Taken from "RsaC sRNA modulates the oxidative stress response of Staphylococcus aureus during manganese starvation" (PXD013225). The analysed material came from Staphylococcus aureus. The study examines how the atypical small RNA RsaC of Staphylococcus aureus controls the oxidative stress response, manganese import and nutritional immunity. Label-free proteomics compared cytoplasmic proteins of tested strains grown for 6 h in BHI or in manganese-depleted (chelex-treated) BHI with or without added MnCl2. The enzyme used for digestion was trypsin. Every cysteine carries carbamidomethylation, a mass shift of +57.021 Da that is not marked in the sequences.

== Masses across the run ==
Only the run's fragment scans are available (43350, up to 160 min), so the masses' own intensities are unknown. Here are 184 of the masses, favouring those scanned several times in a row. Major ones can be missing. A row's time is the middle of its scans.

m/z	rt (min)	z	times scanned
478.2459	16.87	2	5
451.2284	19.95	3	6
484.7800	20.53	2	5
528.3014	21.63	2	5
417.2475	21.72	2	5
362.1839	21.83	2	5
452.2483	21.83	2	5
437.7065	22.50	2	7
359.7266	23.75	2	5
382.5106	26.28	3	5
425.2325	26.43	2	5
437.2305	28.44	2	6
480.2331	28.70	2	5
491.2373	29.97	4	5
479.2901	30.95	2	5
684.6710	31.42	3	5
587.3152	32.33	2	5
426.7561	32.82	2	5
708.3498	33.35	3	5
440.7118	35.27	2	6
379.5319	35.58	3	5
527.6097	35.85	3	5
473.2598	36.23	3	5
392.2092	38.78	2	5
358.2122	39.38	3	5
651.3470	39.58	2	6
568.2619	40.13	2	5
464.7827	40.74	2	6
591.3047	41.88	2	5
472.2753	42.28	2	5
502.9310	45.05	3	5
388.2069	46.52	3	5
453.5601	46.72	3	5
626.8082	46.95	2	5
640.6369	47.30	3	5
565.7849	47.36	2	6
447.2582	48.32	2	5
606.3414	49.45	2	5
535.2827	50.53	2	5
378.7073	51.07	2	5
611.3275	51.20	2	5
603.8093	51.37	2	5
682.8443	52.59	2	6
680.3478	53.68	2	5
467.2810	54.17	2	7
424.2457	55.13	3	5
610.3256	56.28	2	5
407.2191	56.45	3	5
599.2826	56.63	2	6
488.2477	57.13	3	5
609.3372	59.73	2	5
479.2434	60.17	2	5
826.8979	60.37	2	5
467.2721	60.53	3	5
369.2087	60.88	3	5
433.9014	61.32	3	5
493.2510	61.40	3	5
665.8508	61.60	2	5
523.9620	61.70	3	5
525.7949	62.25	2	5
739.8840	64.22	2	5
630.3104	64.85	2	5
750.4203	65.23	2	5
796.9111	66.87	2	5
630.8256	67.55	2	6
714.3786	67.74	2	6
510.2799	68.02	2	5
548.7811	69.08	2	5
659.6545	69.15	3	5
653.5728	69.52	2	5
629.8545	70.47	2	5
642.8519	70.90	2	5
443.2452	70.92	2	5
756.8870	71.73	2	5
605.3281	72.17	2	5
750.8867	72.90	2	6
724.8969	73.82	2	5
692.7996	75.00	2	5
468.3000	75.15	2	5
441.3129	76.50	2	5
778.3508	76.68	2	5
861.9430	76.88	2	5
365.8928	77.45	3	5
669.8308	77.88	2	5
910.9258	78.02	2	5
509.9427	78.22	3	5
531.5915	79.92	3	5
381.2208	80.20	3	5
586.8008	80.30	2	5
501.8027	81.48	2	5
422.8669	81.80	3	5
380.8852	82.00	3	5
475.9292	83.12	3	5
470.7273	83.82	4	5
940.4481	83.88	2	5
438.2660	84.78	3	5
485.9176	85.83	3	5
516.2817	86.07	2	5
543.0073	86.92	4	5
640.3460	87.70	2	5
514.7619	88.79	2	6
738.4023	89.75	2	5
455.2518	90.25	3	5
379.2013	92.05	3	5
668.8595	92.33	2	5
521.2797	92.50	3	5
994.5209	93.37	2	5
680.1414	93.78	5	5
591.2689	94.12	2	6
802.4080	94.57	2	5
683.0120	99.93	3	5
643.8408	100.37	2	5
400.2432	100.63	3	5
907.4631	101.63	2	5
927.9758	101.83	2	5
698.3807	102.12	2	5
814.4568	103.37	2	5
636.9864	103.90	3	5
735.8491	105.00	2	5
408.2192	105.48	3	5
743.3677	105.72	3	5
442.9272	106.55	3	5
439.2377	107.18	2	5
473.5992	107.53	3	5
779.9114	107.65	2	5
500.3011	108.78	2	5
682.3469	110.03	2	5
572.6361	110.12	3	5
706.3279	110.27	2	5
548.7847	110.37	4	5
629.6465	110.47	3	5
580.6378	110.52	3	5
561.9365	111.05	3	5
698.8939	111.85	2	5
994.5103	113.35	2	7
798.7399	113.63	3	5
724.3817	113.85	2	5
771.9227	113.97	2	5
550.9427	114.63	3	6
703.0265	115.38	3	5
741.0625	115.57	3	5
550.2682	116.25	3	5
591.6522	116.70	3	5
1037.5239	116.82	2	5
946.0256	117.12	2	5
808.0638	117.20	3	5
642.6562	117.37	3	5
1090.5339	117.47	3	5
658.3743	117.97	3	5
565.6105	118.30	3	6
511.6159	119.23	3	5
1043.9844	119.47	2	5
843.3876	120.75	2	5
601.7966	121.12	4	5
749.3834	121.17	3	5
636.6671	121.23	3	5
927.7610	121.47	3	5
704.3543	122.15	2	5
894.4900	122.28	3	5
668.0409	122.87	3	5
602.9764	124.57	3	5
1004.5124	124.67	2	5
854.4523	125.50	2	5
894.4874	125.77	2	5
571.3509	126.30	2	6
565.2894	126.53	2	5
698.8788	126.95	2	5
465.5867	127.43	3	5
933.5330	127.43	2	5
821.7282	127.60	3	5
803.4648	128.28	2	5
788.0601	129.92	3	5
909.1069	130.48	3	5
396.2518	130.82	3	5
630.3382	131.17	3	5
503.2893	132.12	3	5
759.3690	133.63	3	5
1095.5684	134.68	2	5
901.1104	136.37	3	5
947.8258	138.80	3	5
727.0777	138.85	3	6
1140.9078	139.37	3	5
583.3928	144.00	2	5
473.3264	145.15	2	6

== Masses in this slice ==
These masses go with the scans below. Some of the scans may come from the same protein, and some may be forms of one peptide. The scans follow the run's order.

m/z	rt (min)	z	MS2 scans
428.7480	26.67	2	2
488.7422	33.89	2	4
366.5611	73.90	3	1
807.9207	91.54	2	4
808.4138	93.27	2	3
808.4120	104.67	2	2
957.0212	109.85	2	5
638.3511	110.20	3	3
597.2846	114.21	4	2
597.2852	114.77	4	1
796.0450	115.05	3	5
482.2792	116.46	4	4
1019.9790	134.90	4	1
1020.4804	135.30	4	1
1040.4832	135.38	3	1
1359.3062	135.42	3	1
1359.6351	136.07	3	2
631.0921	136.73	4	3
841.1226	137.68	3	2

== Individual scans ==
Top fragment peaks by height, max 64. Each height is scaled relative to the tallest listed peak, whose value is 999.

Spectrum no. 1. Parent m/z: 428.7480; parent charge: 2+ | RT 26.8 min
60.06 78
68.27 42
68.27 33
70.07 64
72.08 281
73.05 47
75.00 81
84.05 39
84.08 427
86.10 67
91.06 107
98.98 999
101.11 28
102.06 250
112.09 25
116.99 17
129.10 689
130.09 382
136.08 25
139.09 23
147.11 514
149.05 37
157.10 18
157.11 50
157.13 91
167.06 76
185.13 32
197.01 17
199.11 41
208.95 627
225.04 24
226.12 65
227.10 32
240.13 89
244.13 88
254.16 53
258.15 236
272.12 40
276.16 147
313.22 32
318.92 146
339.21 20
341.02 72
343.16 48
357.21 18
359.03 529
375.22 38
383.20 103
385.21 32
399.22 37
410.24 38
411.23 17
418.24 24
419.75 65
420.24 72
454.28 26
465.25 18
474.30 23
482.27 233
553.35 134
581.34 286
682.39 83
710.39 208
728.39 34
Peak identities: 147.11 y1 +K | 276.16 y2 +E | 375.22 y3 +V | 474.30 y4 +V | 254.16 b2 +RP | 383.20 b3 +E | 482.27 b4 +V | 581.34 b5 +V | 710.39 b6 +E | 129.10 y1-H2O | 130.09 y1-NH3 | 258.15 y2-H2O | 357.21 y3-H2O | 465.25 b4-NH3 | 454.28 a4 | 553.35 a5 | 682.39 a6 | 419.75 parent-H2O^2+ | 420.24 parent-NH3^2+ | 70.07 immonium P | 72.08 immonium V | 84.05 immonium E-H2O | 84.08 immonium K-NH3 | 101.11 immonium K | 102.06 immonium E | 112.09 immonium R-NH3
Hits: {"RPEVVEK": "99%"}
From: Transcription elongation factor GreA (greA, P64283)

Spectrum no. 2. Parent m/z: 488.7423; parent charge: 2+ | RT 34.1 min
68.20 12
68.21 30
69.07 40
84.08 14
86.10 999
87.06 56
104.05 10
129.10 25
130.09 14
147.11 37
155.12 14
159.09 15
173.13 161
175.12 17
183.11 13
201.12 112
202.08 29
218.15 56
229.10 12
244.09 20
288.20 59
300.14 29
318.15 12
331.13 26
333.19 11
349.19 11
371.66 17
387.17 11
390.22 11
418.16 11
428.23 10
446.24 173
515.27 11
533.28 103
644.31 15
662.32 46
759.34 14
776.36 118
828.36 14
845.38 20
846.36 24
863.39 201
Peak identities: 147.11 y1 +K | 218.15 y2 +A | 349.19 y3 +M | 446.24 y4 +P | 533.28 y5 +S | 662.32 y6 +E | 776.36 y7 +N | 863.39 y8 +S | 201.12 b2 +IS | 759.34 b7 | 129.10 y1-H2O | 130.09 y1-NH3 | 515.27 y5-H2O | 644.31 y6-H2O | 845.38 y8-H2O | 846.36 y8-NH3 | 183.11 b2-H2O | 173.13 a2 | 202.08 internal SN | 229.10 internal PM | 244.09 internal NE | 300.14 internal PMA | 331.13 internal SNE | 387.17 internal SPMA | 418.16 internal SNES | 84.08 immonium K-NH3 | 86.10 immonium L/I | 87.06 immonium N | 104.05 immonium M
Hits: {"ISNESPMAK": "99%"}
From: Transcription elongation factor GreA (greA, P64283)

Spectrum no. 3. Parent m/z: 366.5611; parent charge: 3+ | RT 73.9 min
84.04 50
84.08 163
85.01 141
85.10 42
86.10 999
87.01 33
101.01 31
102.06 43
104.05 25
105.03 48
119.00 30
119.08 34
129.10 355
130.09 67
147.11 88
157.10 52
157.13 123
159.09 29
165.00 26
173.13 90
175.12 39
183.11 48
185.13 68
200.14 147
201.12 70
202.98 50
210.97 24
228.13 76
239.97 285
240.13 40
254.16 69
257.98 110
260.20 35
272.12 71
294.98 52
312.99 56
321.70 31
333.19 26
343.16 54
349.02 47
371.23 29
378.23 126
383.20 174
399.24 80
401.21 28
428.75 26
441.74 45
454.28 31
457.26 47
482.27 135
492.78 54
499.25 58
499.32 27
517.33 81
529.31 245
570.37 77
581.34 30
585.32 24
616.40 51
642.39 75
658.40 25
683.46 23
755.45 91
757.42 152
Relative to scan 1, the neutral mass is about 241.18 Da heavier. The peaks in common include that scan's b2, b3, b4, b5 and y1. Moved by the same mass: that scan's y2 to 517.33 (y4 here), y3 to 616.40 (y5 here).
Peak identities: 147.11 y1 +K | 260.20 y2 +I | 517.33 y4 +EK | 616.40 y5 +V | 254.16 b2 +RP | 383.20 b3 +E | 482.27 b4 +V | 581.34 b5 +V | 129.10 y1-H2O | 130.09 y1-NH3 | 499.32 y4-H2O | 454.28 a4 | 371.23 internal EKI | 84.04 immonium E-H2O | 84.08 immonium K-NH3 | 86.10 immonium L/I | 102.06 immonium E
Hits: {"RPEVVEKIK": "99%"}
From: Transcription elongation factor GreA (greA, P64283)

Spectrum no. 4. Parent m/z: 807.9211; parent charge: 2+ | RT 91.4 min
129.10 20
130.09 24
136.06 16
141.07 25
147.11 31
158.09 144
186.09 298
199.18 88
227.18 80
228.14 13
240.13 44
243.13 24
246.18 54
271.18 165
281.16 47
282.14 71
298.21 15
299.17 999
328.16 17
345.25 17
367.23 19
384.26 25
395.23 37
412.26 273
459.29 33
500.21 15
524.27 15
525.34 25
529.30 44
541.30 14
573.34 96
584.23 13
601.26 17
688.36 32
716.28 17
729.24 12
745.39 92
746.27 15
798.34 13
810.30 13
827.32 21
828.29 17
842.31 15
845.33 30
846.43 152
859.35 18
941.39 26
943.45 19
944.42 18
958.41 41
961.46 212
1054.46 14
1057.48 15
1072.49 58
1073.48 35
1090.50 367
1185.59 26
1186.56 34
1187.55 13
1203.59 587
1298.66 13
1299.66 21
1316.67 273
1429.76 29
Peak identities: 147.11 y1 +K | 246.18 y2 +V | 345.25 y3 +V | 459.29 y4 +N | 573.34 y5 +N | 688.36 y6 +D | 745.39 y7 +G | 846.43 y8 +T | 961.46 y9 +D | 1090.50 y10 +E | 1203.59 y11 +I | 1316.67 y12 +I | 1429.76 y13 +L | 186.09 b2 +NA | 299.17 b3 +L | 412.26 b4 +I | 525.34 b5 +I | 129.10 y1-H2O | 130.09 y1-NH3 | 943.45 y9-H2O | 1072.49 y10-H2O | 1073.48 y10-NH3 | 1185.59 y11-H2O | 1186.56 y11-NH3 | 1298.66 y12-H2O | 281.16 b3-H2O | 282.14 b3-NH3 | 395.23 b4-NH3 | 158.09 a2 | 271.18 a3 | 384.26 a4 | 199.18 internal LI-CO | 227.18 internal LI | 243.13 internal IE | 298.21 internal ALI | 328.16 internal NNV
Hits: {"NALIIEDTGDNNVVK": "99%"}
From: Transcription elongation factor GreA (greA, P64283)

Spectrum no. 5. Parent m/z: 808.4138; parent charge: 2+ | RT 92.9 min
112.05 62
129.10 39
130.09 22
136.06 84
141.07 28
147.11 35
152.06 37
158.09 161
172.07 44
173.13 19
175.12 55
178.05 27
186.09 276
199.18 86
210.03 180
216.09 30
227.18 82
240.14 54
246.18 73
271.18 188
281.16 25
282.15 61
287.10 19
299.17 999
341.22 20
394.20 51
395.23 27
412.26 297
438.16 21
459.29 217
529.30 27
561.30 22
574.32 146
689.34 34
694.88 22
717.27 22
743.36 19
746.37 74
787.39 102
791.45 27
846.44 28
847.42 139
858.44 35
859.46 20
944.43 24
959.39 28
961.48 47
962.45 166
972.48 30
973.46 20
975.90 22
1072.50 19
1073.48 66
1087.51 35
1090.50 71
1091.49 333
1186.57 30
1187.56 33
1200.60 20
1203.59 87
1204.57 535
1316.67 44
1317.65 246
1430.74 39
Compared with scan 4, this peptide measures about 0.99 Da heavier. The peaks in common include that scan's b2, b3, b4, y1, y2 and y4. Shifted by that mass: that scan's y5 to 574.32, y6 to 689.34, y7 to 746.37, y8 to 847.42, y9 to 962.45.
Peak identities: 147.11 y1 +K | 246.18 y2 +V | 459.29 y4 +NV | 574.32 y5 +N(+0.98) | 689.34 y6 +D | 746.37 y7 +G | 847.42 y8 +T | 962.45 y9 +D | 1091.49 y10 +E | 1204.57 y11 +I | 1317.65 y12 +I | 1430.74 y13 +L | 186.09 b2 +NA | 299.17 b3 +L | 412.26 b4 +I | 129.10 y1-H2O | 130.09 y1-NH3 | 944.43 y9-H2O | 1073.48 y10-H2O | 281.16 b3-H2O | 282.15 b3-NH3 | 395.23 b4-NH3 | 158.09 a2 | 271.18 a3 | 199.18 internal LI-CO | 227.18 internal LI
Hits: {"NALIIEDTGDN(+0.98)NVVK": "95%"}
From: Transcription elongation factor GreA (greA, P64283)

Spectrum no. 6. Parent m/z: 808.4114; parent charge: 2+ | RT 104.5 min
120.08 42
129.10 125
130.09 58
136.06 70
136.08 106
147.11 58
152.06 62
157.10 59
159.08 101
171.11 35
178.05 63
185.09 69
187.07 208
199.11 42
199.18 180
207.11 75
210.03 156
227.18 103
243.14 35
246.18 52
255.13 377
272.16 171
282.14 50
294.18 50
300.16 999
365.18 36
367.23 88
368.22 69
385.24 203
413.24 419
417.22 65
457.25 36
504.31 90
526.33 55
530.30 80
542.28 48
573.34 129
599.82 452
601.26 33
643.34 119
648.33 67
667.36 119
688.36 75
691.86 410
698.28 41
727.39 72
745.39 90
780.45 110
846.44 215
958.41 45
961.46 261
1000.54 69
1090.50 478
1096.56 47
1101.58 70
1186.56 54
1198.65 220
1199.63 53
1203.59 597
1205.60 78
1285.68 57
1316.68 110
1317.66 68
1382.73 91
Relative to scan 4, the neutral mass is about 0.98 Da heavier. Shared peaks include scan 4's y5, y6, y7, y8, y9, y10, y11 and y12. Moved by the same mass: scan 4's b2 to 187.07, b3 to 300.16, b4 to 413.24, b5 to 526.33.
Peak identities: 147.11 y1 +K | 246.18 y2 +V | 573.34 y5 +NNV | 688.36 y6 +D | 745.39 y7 +G | 846.44 y8 +T | 961.46 y9 +D | 1090.50 y10 +E | 1203.59 y11 +I | 1316.68 y12 +I | 187.07 b2 +N(+0.98)A | 300.16 b3 +L | 413.24 b4 +I | 526.33 b5 +I | 129.10 y1-H2O | 130.09 y1-NH3 | 1186.56 y11-NH3 | 282.14 b3-H2O | 159.08 a2 | 272.16 a3 | 385.24 a4 | 199.18 internal LI-CO | 227.18 internal LI | 243.14 internal IE
Hits: {"N(+0.98)ALIIEDTGDNNVVK": "98%"}
From: Transcription elongation factor GreA (greA, P64283)

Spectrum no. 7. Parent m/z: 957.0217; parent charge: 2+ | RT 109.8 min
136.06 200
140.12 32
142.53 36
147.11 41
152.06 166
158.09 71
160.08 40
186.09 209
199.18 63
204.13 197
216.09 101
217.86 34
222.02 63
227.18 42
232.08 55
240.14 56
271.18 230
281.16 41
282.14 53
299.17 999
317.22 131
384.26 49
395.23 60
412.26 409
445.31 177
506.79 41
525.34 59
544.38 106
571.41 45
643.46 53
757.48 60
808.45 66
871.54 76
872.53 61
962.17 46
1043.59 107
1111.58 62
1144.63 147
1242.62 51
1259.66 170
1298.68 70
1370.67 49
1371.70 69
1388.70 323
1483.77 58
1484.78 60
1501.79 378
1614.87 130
Compared with scan 4, the neutral mass is about 298.20 Da heavier. The peaks in common include that scan's b2, b3, b4, b5 and y1. Moved by the same mass: scan 4's y2 to 544.38 (y5 here), y3 to 643.46 (y6 here), y5 to 871.54 (y8 here), y7 to 1043.59 (y10 here), y8 to 1144.63 (y11 here).
Peak identities: 147.11 y1 +K | 204.13 y2 +G | 317.22 y3 +I | 445.31 y4 +K | 544.38 y5 +V | 643.46 y6 +V | 871.54 y8 +NN | 1043.59 y10 +GD | 1144.63 y11 +T | 1259.66 y12 +D | 1388.70 y13 +E | 1501.79 y14 +I | 1614.87 y15 +I | 186.09 b2 +NA | 299.17 b3 +L | 412.26 b4 +I | 525.34 b5 +I | 1483.77 y14-H2O | 281.16 b3-H2O | 282.14 b3-NH3 | 395.23 b4-NH3 | 158.09 a2 | 271.18 a3 | 384.26 a4 | 199.18 internal LI-CO | 227.18 internal LI | 1484.78 y14-H2O isotope
Hits: {"NALIIEDTGDNNVVKIGK": "99%"}
From: Transcription elongation factor GreA (greA, P64283)

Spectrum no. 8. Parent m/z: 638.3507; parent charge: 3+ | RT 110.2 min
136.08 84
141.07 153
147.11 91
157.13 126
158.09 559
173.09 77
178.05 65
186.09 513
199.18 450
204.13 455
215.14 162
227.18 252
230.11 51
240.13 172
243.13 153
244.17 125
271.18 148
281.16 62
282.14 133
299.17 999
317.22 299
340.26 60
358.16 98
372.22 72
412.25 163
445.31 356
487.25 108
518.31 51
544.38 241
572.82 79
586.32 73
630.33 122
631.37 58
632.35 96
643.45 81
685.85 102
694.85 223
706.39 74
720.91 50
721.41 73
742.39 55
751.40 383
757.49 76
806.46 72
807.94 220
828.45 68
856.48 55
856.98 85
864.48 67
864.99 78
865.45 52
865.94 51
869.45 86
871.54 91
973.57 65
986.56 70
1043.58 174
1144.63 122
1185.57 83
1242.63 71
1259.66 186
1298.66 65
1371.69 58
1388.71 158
The same neutral mass as scan 7, in a different charge state and at about the same time. Shared peaks include scan 7's y4, y5, y6, y8, y10, y11, y12 and y13.
Peak identities: 147.11 y1 +K | 204.13 y2 +G | 317.22 y3 +I | 445.31 y4 +K | 544.38 y5 +V | 643.45 y6 +V | 757.49 y7 +N | 871.54 y8 +N | 986.56 y9 +D | 1043.58 y10 +G | 1144.63 y11 +T | 572.82 y11^2+ | 1259.66 y12 +D | 630.33 y12^2+ | 1388.71 y13 +E | 694.85 y13^2+ | 751.40 y14^2+ +I | 807.94 y15^2+ +I | 864.48 y16^2+ +L | 186.09 b2 +NA | 299.17 b3 +L | 412.25 b4 +I | 1242.63 y12-NH3 | 1371.69 y13-NH3 | 685.85 y13-H2O^2+ | 742.39 y14-H2O^2+ | 281.16 b3-H2O | 282.14 b3-NH3 | 158.09 a2 | 271.18 a3 | 199.18 internal LI-CO | 215.14 internal IE-CO | 227.18 internal LI | 243.13 internal IE | 340.26 internal LII | 358.16 internal IED | 864.99 y16^2+ isotope
Hits: {"NALIIEDTGDNNVVKIGK": "99%"}
From: Transcription elongation factor GreA (greA, P64283)

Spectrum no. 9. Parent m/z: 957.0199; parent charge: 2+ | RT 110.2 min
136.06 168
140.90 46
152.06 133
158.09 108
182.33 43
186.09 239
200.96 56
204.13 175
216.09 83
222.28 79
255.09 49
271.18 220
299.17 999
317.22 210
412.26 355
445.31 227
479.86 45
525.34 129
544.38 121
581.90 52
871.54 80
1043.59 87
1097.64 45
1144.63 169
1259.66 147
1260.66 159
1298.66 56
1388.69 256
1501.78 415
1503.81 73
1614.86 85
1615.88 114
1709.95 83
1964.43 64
The same precursor as scan 7 and at about the same time. Recurring here: scan 7's y5, y8, y10, y11, y12, y13, y14 and y15.
Peak identities: 204.13 y2 +GK | 317.22 y3 +I | 445.31 y4 +K | 544.38 y5 +V | 871.54 y8 +NNV | 1043.59 y10 +GD | 1144.63 y11 +T | 1259.66 y12 +D | 1388.69 y13 +E | 1501.78 y14 +I | 1614.86 y15 +I | 186.09 b2 +NA | 299.17 b3 +L | 412.26 b4 +I | 525.34 b5 +I | 1709.95 y16-H2O | 158.09 a2 | 271.18 a3 | 1260.66 y12 isotope | 1615.88 y15 isotope
Hits: {"NALIIEDTGDNNVVKIGK": "99%"}
From: Transcription elongation factor GreA (greA, P64283)

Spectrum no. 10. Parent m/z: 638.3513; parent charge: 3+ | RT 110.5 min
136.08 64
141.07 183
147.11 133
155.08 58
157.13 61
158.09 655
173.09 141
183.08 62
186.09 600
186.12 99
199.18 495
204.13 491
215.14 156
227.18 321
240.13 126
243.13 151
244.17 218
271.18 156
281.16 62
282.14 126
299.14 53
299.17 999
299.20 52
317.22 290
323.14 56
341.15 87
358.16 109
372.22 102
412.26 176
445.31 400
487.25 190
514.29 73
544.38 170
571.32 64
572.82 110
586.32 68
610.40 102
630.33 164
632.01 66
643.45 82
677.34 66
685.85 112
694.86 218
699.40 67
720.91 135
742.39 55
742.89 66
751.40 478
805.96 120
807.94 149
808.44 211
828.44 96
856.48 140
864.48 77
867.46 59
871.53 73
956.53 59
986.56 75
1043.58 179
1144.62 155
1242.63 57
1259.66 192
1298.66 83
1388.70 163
Same precursor as scan 8 and at about the same time. Recurring here: scan 8's y11^2+, y12, y12^2+, y13, y13^2+, y14^2+, y15^2+ and y16^2+.
Peak identities: 147.11 y1 +K | 204.13 y2 +G | 317.22 y3 +I | 445.31 y4 +K | 544.38 y5 +V | 643.45 y6 +V | 871.53 y8 +NN | 986.56 y9 +D | 1043.58 y10 +G | 572.82 y11^2+ +T | 1259.66 y12 +D | 630.33 y12^2+ | 1388.70 y13 +E | 694.86 y13^2+ | 751.40 y14^2+ +I | 807.94 y15^2+ +I | 864.48 y16^2+ +L | 186.09 b2 +NA | 299.17 b3 +L | 412.26 b4 +I | 186.12 y2-H2O | 1242.63 y12-NH3 | 685.85 y13-H2O^2+ | 742.39 y14-H2O^2+ | 742.89 y14-NH3^2+ | 281.16 b3-H2O | 282.14 b3-NH3 | 158.09 a2 | 271.18 a3 | 199.18 internal LI-CO | 215.14 internal IE-CO | 227.18 internal LI | 243.13 internal IE | 358.16 internal IED | 808.44 y15^2+ isotope
Hits: {"NALIIEDTGDNNVVKIGK": "99%"}
From: Transcription elongation factor GreA (greA, P64283)

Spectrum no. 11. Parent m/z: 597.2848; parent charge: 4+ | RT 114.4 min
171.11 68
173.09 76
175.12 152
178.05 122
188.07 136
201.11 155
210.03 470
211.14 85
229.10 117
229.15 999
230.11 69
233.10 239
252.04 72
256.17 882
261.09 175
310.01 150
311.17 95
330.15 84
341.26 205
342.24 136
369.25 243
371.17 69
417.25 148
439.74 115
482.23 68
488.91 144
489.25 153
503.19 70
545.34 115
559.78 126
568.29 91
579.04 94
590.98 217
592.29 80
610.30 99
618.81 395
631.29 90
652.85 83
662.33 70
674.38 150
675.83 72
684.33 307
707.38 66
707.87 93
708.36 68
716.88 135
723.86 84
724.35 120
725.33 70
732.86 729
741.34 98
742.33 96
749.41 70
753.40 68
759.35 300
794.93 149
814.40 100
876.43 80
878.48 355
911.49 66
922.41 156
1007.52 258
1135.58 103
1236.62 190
Peak identities: 175.12 y1 +R | 417.25 y3 +LE | 545.34 y4 +K | 674.38 y5 +E | 878.48 y7 +GF | 439.74 y7^2+ | 1007.52 y8 +E | 1135.58 y9 +Q | 568.29 y9^2+ | 1236.62 y10 +T | 618.81 y10^2+ | 684.33 y11^2+ +M | 732.86 y12^2+ +P | 488.91 y12^3+ | 814.40 y13^2+ +Y | 261.09 b2 +ME | 503.19 b4 +NQ | 631.29 b5 +K | 759.35 b6 +Q | 922.41 b7 +Y | 559.78 y9-NH3^2+ | 610.30 y10-NH3^2+ | 675.83 y11-NH3^2+ | 723.86 y12-H2O^2+ | 724.35 y12-NH3^2+ | 741.34 b6-H2O | 742.33 b6-NH3 | 371.17 b6-H2O^2+ | 233.10 a2 | 201.11 internal PM-CO | 229.10 internal PM | 230.11 internal TQ | 330.15 internal PMT | 489.25 y12^3+ isotope
Hits: {"MENQKQYPMTQEGFEKLER": "99%"}
From: Transcription elongation factor GreA (greA, P64283)

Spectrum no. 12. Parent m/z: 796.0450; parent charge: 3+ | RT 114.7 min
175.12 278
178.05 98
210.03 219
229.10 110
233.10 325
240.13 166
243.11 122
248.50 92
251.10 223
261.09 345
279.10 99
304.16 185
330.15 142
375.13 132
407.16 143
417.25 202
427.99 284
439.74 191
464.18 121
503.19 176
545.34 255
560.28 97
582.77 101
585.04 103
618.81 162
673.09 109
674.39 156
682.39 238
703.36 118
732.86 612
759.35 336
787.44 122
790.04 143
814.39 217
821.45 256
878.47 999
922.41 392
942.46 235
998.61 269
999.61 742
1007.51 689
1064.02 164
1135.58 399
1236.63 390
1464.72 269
The same neutral mass as scan 11, at another charge and at about the same time. Recurring here: scan 11's y7, y7^2+, y8, y9, y10, y10^2+, y12^2+ and y13^2+.
Peak identities: 175.12 y1 +R | 304.16 y2 +E | 417.25 y3 +L | 545.34 y4 +K | 674.39 y5 +E | 821.45 y6 +F | 878.47 y7 +G | 439.74 y7^2+ | 1007.51 y8 +E | 1135.58 y9 +Q | 1236.63 y10 +T | 618.81 y10^2+ | 1464.72 y12 +PM | 732.86 y12^2+ | 814.39 y13^2+ +Y | 942.46 y15^2+ +KQ | 261.09 b2 +ME | 375.13 b3 +N | 503.19 b4 +Q | 759.35 b6 +KQ | 922.41 b7 +Y | 233.10 a2 | 790.04 parent-H2O^3+ | 229.10 internal PM | 243.11 internal NQ | 330.15 internal PMT
Hits: {"MENQKQYPMTQEGFEKLER": "99%"}
From: Transcription elongation factor GreA (greA, P64283)

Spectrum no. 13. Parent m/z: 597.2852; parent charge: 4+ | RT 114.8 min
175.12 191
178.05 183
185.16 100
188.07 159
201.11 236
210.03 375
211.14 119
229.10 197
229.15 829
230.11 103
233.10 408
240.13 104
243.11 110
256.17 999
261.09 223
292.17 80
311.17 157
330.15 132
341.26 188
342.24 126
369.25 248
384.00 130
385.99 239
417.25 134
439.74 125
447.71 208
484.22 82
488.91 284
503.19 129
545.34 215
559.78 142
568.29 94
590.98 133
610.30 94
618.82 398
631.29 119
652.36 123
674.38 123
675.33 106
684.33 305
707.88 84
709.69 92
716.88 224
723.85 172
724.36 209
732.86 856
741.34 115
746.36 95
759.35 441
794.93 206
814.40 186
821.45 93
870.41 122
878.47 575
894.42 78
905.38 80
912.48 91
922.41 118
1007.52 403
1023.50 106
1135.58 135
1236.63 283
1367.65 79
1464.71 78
The same neutral mass as scan 12, at another charge and at about the same time. Recurring here: that scan's y7^2+, y8, y9, y10, y10^2+, y12, y12^2+ and y13^2+.
Peak identities: 175.12 y1 +R | 417.25 y3 +LE | 545.34 y4 +K | 674.38 y5 +E | 821.45 y6 +F | 878.47 y7 +G | 439.74 y7^2+ | 1007.52 y8 +E | 1135.58 y9 +Q | 568.29 y9^2+ | 1236.63 y10 +T | 618.82 y10^2+ | 1367.65 y11 +M | 684.33 y11^2+ | 1464.71 y12 +P | 732.86 y12^2+ | 488.91 y12^3+ | 814.40 y13^2+ +Y | 261.09 b2 +ME | 503.19 b4 +NQ | 631.29 b5 +K | 759.35 b6 +Q | 922.41 b7 +Y | 559.78 y9-NH3^2+ | 610.30 y10-NH3^2+ | 675.33 y11-H2O^2+ | 723.85 y12-H2O^2+ | 724.36 y12-NH3^2+ | 741.34 b6-H2O | 905.38 b7-NH3 | 233.10 a2 | 201.11 internal PM-CO | 229.10 internal PM | 230.11 internal TQ | 243.11 internal NQ | 330.15 internal PMT
Hits: {"MENQKQYPMTQEGFEKLER": "99%"}
From: Transcription elongation factor GreA (greA, P64283)

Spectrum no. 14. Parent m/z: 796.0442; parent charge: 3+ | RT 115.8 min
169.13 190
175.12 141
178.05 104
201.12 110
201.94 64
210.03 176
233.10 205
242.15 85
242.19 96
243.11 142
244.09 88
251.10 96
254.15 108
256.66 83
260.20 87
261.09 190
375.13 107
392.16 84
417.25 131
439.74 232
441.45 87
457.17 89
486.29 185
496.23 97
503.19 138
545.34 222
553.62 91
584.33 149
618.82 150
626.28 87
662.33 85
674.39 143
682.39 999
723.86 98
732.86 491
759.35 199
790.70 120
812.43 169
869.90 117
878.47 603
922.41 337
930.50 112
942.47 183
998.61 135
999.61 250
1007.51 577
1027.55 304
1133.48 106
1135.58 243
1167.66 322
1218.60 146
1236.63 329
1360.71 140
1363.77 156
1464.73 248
The same neutral mass as scan 11, at another charge. Shared peaks include scan 11's y5, y7, y7^2+, y8, y9, y10, y10^2+ and y12^2+.
Peak identities: 175.12 y1 +R | 417.25 y3 +LE | 545.34 y4 +K | 674.39 y5 +E | 878.47 y7 +GF | 439.74 y7^2+ | 1007.51 y8 +E | 1135.58 y9 +Q | 1236.63 y10 +T | 618.82 y10^2+ | 1464.73 y12 +PM | 732.86 y12^2+ | 942.47 y15^2+ +KQY | 261.09 b2 +ME | 375.13 b3 +N | 503.19 b4 +Q | 759.35 b6 +KQ | 922.41 b7 +Y | 626.28 b10^2+ +PMT | 1218.60 y10-H2O | 723.86 y12-H2O^2+ | 869.90 y14-NH3^2+ | 1133.48 b9-NH3 | 233.10 a2 | 242.19 internal KL | 243.11 internal NQ | 244.09 internal EN
Hits: {"MENQKQYPMTQEGFEKLER": "99%"}
From: Transcription elongation factor GreA (greA, P64283)

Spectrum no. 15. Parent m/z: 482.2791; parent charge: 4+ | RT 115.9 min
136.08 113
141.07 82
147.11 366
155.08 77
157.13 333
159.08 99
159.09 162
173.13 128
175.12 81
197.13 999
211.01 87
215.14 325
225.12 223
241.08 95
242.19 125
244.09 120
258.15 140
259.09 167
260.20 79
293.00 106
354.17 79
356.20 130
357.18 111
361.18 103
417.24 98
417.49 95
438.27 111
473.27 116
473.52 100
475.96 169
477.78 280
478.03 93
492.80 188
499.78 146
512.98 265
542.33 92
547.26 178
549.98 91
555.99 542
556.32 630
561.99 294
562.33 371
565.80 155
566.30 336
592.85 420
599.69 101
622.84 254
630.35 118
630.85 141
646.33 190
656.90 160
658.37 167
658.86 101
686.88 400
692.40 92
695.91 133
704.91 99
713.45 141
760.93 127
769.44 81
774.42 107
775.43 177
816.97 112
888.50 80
Peak identities: 147.11 y1 +K | 492.80 y8^2+ | 542.33 y9^2+ +V | 592.85 y10^2+ +T | 656.90 y11^2+ +K | 438.27 y11^3+ | 713.45 y12^2+ +L | 475.96 y12^3+ | 561.99 y14^3+ +EE | 599.69 y15^3+ +L | 258.15 y2-H2O | 225.12 b2-H2O | 354.17 b3-H2O | 816.97 b14-H2O^2+ | 215.14 a2 | 477.78 parent-H2O^4+ | 478.03 parent-NH3^4+ | 562.33 y14^3+ isotope
Hits: {"ELEELKTVKRPEVVEK": "99%"}
From: Transcription elongation factor GreA (greA, P64283)

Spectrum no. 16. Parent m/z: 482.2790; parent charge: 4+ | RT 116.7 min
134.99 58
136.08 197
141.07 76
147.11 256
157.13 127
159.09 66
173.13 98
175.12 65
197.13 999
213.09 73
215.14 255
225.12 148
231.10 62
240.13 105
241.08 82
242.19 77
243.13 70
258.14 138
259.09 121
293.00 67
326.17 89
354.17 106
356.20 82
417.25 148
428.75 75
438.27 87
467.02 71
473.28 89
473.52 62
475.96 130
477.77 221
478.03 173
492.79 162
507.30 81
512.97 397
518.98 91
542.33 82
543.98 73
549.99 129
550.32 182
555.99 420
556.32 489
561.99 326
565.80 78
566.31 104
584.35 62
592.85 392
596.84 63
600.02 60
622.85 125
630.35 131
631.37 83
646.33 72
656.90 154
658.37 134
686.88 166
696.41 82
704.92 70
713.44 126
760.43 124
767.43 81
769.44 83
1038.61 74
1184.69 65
The same precursor as scan 15. The peaks in common include scan 15's y8^2+, y9^2+, y10^2+, y11^2+, y11^3+, y12^2+, y12^3+ and y14^3+.
Peak identities: 147.11 y1 +K | 428.75 y7^2+ | 492.79 y8^2+ +K | 542.33 y9^2+ +V | 1184.69 y10 +T | 592.85 y10^2+ | 656.90 y11^2+ +K | 438.27 y11^3+ | 713.44 y12^2+ +L | 475.96 y12^3+ | 518.98 y13^3+ +E | 561.99 y14^3+ +E | 243.13 b2 +EL | 258.14 y2-H2O | 225.12 b2-H2O | 354.17 b3-H2O | 767.43 b13-H2O^2+ | 215.14 a2 | 477.77 parent-H2O^4+ | 326.17 internal PEV
Hits: {"ELEELKTVKRPEVVEK": "99%"}
From: Transcription elongation factor GreA (greA, P64283)

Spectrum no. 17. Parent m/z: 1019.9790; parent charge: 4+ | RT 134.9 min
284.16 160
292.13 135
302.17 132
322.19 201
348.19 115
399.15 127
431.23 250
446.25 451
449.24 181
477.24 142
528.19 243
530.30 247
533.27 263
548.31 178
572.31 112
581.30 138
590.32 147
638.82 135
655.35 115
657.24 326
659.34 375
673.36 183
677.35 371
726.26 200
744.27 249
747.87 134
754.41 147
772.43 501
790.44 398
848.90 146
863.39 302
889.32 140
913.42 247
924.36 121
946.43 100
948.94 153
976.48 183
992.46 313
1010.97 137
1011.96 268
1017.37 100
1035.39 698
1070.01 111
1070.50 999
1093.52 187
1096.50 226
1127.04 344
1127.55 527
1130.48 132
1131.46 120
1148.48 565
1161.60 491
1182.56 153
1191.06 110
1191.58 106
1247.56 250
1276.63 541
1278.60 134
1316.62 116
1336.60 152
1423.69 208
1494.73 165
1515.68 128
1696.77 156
Against scan 2, this peptide measures about 3100.42 Da heavier. The peaks in common include that scan's y4, y5 and y8.
Peak identities: 446.25 y4 | 533.27 y5 +S | 863.39 y8 +SNE | 976.48 y9 +I | 1161.60 y11 +GK | 581.30 y11^2+ | 1276.63 y12 +N(+0.98) | 638.82 y12^2+ | 1423.69 y13 +F | 1494.73 y14 +A | 747.87 y14^2+ | 848.90 y16^2+ +SD | 913.42 y17^2+ +E | 948.94 y18^2+ +A | 992.46 y19^2+ +S | 1070.50 y21^2+ +VG | 1127.04 y22^2+ +I | 1191.06 y23^2+ +Q | 1096.50 y31^3+ | 302.17 b3 +TVT | 449.24 b4 +F | 548.31 b5 +V | 677.35 b6 +E | 790.44 b7 +L | 1696.77 b15 | 1011.96 y20-H2O^2+ | 1182.56 y23-NH3^2+ | 284.16 b3-H2O | 431.23 b4-H2O | 530.30 b5-H2O | 659.34 b6-H2O | 772.43 b7-H2O | 1515.68 b14-H2O | 292.13 internal YQ | 348.19 internal VTF | 399.15 internal PGDE | 477.24 internal TFVE | 528.19 internal PGDEE | 657.24 internal PGDEEE | 1127.55 y22^2+ isotope
Hits: {"TVTFVELPGDEEESYQIVGSAESDAFN(+0.98)GKISNESPMAK": "99%"}
From: Transcription elongation factor GreA (greA, P64283)

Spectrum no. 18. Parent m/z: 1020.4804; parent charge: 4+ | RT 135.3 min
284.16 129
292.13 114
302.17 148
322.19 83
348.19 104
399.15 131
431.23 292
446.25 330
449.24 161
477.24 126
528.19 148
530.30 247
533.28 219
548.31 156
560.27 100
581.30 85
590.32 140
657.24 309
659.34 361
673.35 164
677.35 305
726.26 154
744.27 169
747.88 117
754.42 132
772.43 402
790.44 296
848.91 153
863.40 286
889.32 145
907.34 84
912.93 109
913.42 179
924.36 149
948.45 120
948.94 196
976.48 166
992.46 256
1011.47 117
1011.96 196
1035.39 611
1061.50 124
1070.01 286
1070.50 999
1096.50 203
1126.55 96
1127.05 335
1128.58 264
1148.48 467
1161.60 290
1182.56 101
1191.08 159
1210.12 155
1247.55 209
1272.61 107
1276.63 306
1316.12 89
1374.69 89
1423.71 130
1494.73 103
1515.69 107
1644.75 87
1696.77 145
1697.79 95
Peak identities: 446.25 y4 | 533.28 y5 +S | 863.40 y8 +SNE | 976.48 y9 +I | 1161.60 y11 +GK | 581.30 y11^2+ | 1276.63 y12 +N(+0.98) | 1423.71 y13 +F | 1494.73 y14 +A | 747.88 y14^2+ | 848.91 y16^2+ +SD | 913.42 y17^2+ +E | 948.94 y18^2+ +A | 992.46 y19^2+ +S | 1070.50 y21^2+ +VG | 1127.05 y22^2+ +I | 1191.08 y23^2+ +Q | 1272.61 y24^2+ +Y | 1316.12 y25^2+ +S | 1096.50 y31^3+ | 302.17 b3 +TVT | 449.24 b4 +F | 548.31 b5 +V | 677.35 b6 +E | 790.44 b7 +L | 1696.77 b15 | 1011.96 y20-H2O^2+ | 1061.50 y21-H2O^2+ | 1182.56 y23-NH3^2+ | 284.16 b3-H2O | 431.23 b4-H2O | 530.30 b5-H2O | 659.34 b6-H2O | 772.43 b7-H2O | 1515.69 b14-H2O | 292.13 internal YQ | 348.19 internal VTF | 399.15 internal PGDE | 477.24 internal TFVE | 528.19 internal PGDEE | 657.24 internal PGDEEE
Hits: {"TVTFVELPGDEEESYQIVGSAESDAFN(+0.98)GKISNESPMAK via the M+2 peak": "90%"}
From: Transcription elongation factor GreA (greA, P64283)

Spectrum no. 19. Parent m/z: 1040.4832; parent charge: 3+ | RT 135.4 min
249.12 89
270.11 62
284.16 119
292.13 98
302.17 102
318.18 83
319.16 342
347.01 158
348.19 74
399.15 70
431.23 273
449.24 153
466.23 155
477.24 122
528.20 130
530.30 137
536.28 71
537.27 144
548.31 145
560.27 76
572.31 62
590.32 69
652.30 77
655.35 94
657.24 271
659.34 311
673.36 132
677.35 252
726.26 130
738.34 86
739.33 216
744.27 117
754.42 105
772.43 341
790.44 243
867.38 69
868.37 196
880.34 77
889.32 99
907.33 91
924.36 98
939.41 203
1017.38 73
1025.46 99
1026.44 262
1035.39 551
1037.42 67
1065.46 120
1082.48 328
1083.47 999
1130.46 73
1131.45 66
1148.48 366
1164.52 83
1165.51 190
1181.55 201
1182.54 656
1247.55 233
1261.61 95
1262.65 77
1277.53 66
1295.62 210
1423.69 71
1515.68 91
Compared with scan 17, the neutral mass is about 957.46 Da lighter. Shared peaks include that scan's b3, b4, b5, b6 and b7. Shifted by that mass: that scan's y12 to 319.16 (y3 here), y13 to 466.23 (y4 here), y14 to 537.27 (y5 here).
Peak identities: 319.16 y3 +N(+0.98)GK | 466.23 y4 +F | 537.27 y5 +A | 652.30 y6 +D | 739.33 y7 +S | 868.37 y8 +E | 939.41 y9 +A | 1026.44 y10 +S | 1083.47 y11 +G | 1182.54 y12 +V | 1295.62 y13 +I | 1423.69 y14 +Q | 1165.51 y22^2+ | 302.17 b3 +TVT | 449.24 b4 +F | 548.31 b5 +V | 677.35 b6 +E | 790.44 b7 +L | 1065.46 y11-H2O | 1164.52 y12-H2O | 284.16 b3-H2O | 431.23 b4-H2O | 530.30 b5-H2O | 659.34 b6-H2O | 772.43 b7-H2O | 1515.68 b14-H2O | 249.12 internal TF | 270.11 internal PGD | 292.13 internal YQ | 348.19 internal VTF | 399.15 internal PGDE | 477.24 internal TFVE | 528.20 internal PGDEE | 657.24 internal PGDEEE
Hits: {"TVTFVELPGDEEESYQIVGSAESDAFN(+0.98)GK": "95%"}
From: Transcription elongation factor GreA (greA, P64283)

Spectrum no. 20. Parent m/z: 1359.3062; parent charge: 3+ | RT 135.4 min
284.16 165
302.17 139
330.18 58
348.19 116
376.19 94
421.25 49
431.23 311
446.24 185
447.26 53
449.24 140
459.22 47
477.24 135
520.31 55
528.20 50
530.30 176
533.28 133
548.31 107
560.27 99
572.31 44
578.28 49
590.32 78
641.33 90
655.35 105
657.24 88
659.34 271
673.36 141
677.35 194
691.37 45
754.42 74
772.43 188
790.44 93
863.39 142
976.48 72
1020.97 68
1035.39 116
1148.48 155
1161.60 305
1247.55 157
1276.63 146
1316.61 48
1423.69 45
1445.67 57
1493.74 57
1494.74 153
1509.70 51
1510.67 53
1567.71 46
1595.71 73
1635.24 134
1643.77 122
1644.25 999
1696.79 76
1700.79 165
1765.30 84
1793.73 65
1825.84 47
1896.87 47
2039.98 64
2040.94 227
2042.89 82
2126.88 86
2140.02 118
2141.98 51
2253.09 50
Against scan 17, the neutral mass is about 0.99 Da lighter. Shared peaks include that scan's b5, b6, b7, y4, y5, y8, y9 and y11. Shifted by that mass: that scan's y14 to 1493.74.
Peak identities: 446.24 y4 | 533.28 y5 +S | 863.39 y8 +SNE | 976.48 y9 +I | 1161.60 y11 +GK | 1493.74 y14 +AFN | 302.17 b3 +TVT | 449.24 b4 +F | 548.31 b5 +V | 677.35 b6 +E | 790.44 b7 +L | 1635.24 y31-NH3^2+ | 284.16 b3-H2O | 431.23 b4-H2O | 530.30 b5-H2O | 659.34 b6-H2O | 772.43 b7-H2O | 421.25 a4 | 520.31 a5 | 330.18 internal VTF-H2O | 348.19 internal VTF | 376.19 internal FVE | 477.24 internal TFVE | 528.20 internal PGDEE | 657.24 internal PGDEEE
Hits: {"TVTFVELPGDEEESYQIVGSAESDAFNGKISNESPMAK": "90%"}
From: Transcription elongation factor GreA (greA, P64283)

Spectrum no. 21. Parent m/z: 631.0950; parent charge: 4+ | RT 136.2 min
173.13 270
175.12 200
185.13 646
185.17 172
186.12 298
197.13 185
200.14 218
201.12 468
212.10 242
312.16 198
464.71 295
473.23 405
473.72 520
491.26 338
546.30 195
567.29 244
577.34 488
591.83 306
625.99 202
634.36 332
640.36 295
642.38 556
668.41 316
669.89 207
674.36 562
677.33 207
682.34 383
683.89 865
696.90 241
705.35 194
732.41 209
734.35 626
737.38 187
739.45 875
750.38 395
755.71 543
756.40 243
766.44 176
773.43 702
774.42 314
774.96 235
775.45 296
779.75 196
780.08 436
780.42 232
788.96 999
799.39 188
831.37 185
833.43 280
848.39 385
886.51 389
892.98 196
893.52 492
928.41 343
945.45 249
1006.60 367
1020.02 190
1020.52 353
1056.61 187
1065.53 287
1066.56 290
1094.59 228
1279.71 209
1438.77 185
Peak identities: 491.26 y4 | 677.33 y6 +GE | 734.35 y7 +G | 848.39 y8 +N | 945.45 y9 +P | 473.23 y9^2+ | 1020.02 y19^2+ | 779.75 y22^3+ +IGK | 185.13 b2 +AL | 634.36 b12^2+ | 683.89 b13^2+ +V | 732.41 b14^2+ +P | 788.96 b15^2+ +L | 831.37 y8-NH3 | 464.71 y9-NH3^2+ | 1094.59 b11-NH3 | 1020.52 y19^2+ isotope
Hits: {"ALIGKGLDDEVRVPLPNGGEMNVK": "90%"}
From: Transcription elongation factor GreA (greA, P64283)

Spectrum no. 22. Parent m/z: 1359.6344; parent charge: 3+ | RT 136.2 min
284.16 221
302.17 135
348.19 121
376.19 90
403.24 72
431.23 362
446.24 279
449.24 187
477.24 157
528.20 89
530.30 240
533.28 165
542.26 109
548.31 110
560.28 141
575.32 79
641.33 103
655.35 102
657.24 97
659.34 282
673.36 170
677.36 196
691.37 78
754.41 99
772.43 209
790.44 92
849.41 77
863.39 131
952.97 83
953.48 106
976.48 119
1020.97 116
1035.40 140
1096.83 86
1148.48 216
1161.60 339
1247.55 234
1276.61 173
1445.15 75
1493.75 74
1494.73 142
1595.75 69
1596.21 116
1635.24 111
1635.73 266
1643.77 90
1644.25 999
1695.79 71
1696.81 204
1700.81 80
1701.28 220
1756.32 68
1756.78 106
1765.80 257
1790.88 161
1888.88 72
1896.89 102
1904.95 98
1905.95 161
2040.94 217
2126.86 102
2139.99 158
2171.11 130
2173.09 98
Same neutral mass as scan 17, at another charge. Recurring here: that scan's b7, y4, y5, y8, y9, y11, y12 and y14.
Peak identities: 446.24 y4 | 533.28 y5 +S | 863.39 y8 +SNE | 976.48 y9 +I | 1161.60 y11 +GK | 1276.61 y12 +N(+0.98) | 1494.73 y14 +AF | 1696.81 y16 +SD | 1896.89 y18 +AE | 2040.94 y20 +GS | 1020.97 y20^2+ | 2139.99 y21 +V | 1445.15 y27^2+ | 1644.25 y31^2+ | 302.17 b3 +TVT | 449.24 b4 +F | 548.31 b5 +V | 677.36 b6 +E | 790.44 b7 +L | 1635.24 y31-H2O^2+ | 1635.73 y31-NH3^2+ | 1756.32 y33-H2O^2+ | 1756.78 y33-NH3^2+ | 284.16 b3-H2O | 431.23 b4-H2O | 530.30 b5-H2O | 659.34 b6-H2O | 772.43 b7-H2O | 348.19 internal VTF | 376.19 internal FVE | 477.24 internal TFVE | 528.20 internal PGDEE | 657.24 internal PGDEEE
Hits: {"TVTFVELPGDEEESYQIVGSAESDAFN(+0.98)GKISNESPMAK": "90%"}
From: Transcription elongation factor GreA (greA, P64283)

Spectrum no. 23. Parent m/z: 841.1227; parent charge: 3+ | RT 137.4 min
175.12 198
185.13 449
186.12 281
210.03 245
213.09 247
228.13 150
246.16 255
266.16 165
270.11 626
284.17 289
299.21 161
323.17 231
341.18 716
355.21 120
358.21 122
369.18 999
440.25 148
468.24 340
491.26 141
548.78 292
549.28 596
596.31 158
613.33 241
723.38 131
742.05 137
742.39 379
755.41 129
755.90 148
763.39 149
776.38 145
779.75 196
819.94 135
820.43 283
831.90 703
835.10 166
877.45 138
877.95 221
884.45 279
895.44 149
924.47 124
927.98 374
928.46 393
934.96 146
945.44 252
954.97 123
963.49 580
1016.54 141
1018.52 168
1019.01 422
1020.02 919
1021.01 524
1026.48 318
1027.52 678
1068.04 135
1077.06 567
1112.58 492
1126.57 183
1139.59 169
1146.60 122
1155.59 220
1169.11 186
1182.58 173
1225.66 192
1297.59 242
The same neutral mass as scan 21, at another charge. Shared peaks include scan 21's b2, y4, y9, y19^2+ and y22^3+.
Peak identities: 491.26 y4 | 945.44 y9 | 1155.59 y11 +PL | 755.41 y14^2+ +VRV | 819.94 y15^2+ +E | 877.45 y16^2+ +D | 934.96 y17^2+ +D | 1020.02 y19^2+ +GL | 1112.58 y21^2+ +GK | 742.05 y21^3+ | 1169.11 y22^2+ +I | 779.75 y22^3+ | 1225.66 y23^2+ +L | 185.13 b2 +AL | 835.10 parent-H2O^3+ | 877.95 y16^2+ isotope
Hits: {"ALIGKGLDDEVRVPLPNGGEMNVK": "90%"}
From: Transcription elongation factor GreA (greA, P64283)

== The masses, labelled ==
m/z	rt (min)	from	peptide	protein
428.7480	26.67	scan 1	RPEVVEK	greA
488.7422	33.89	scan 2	ISNESPMAK	greA
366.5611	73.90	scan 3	RPEVVEKIK	greA
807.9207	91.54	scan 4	NALIIEDTGDNNVVK	greA
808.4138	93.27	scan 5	NALIIEDTGDN(+0.98)NVVK	greA
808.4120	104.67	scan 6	N(+0.98)ALIIEDTGDNNVVK	greA
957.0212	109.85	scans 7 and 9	NALIIEDTGDNNVVKIGK	greA
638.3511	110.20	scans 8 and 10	NALIIEDTGDNNVVKIGK	greA
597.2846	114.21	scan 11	MENQKQYPMTQEGFEKLER	greA
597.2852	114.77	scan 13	MENQKQYPMTQEGFEKLER	greA
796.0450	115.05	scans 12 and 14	MENQKQYPMTQEGFEKLER	greA
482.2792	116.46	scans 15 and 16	ELEELKTVKRPEVVEK	greA
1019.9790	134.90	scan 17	TVTFVELPGDEEESYQIVGSAESDAFN(+0.98)GKISNESPMAK	greA
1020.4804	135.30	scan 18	TVTFVELPGDEEESYQIVGSAESDAFN(+0.98)GKISNESPMAK via the M+2 peak	greA
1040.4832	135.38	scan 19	TVTFVELPGDEEESYQIVGSAESDAFN(+0.98)GK	greA
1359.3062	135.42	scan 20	TVTFVELPGDEEESYQIVGSAESDAFNGKISNESPMAK	greA
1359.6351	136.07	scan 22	TVTFVELPGDEEESYQIVGSAESDAFN(+0.98)GKISNESPMAK	greA
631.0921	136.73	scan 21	ALIGKGLDDEVRVPLPNGGEMNVK	greA
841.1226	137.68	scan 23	ALIGKGLDDEVRVPLPNGGEMNVK	greA

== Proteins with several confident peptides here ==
- Scans 1, 2, 3, 4, 5, 6, 7, 8, 9, 10, 11, 12, 13, 14, 15, 16, 17, 18, 19, 20, 21, 22 and 23: 10 peptides of Transcription elongation factor GreA (greA, P64283). These scans cover residues 1-37 and 74-153 of its 158 residues.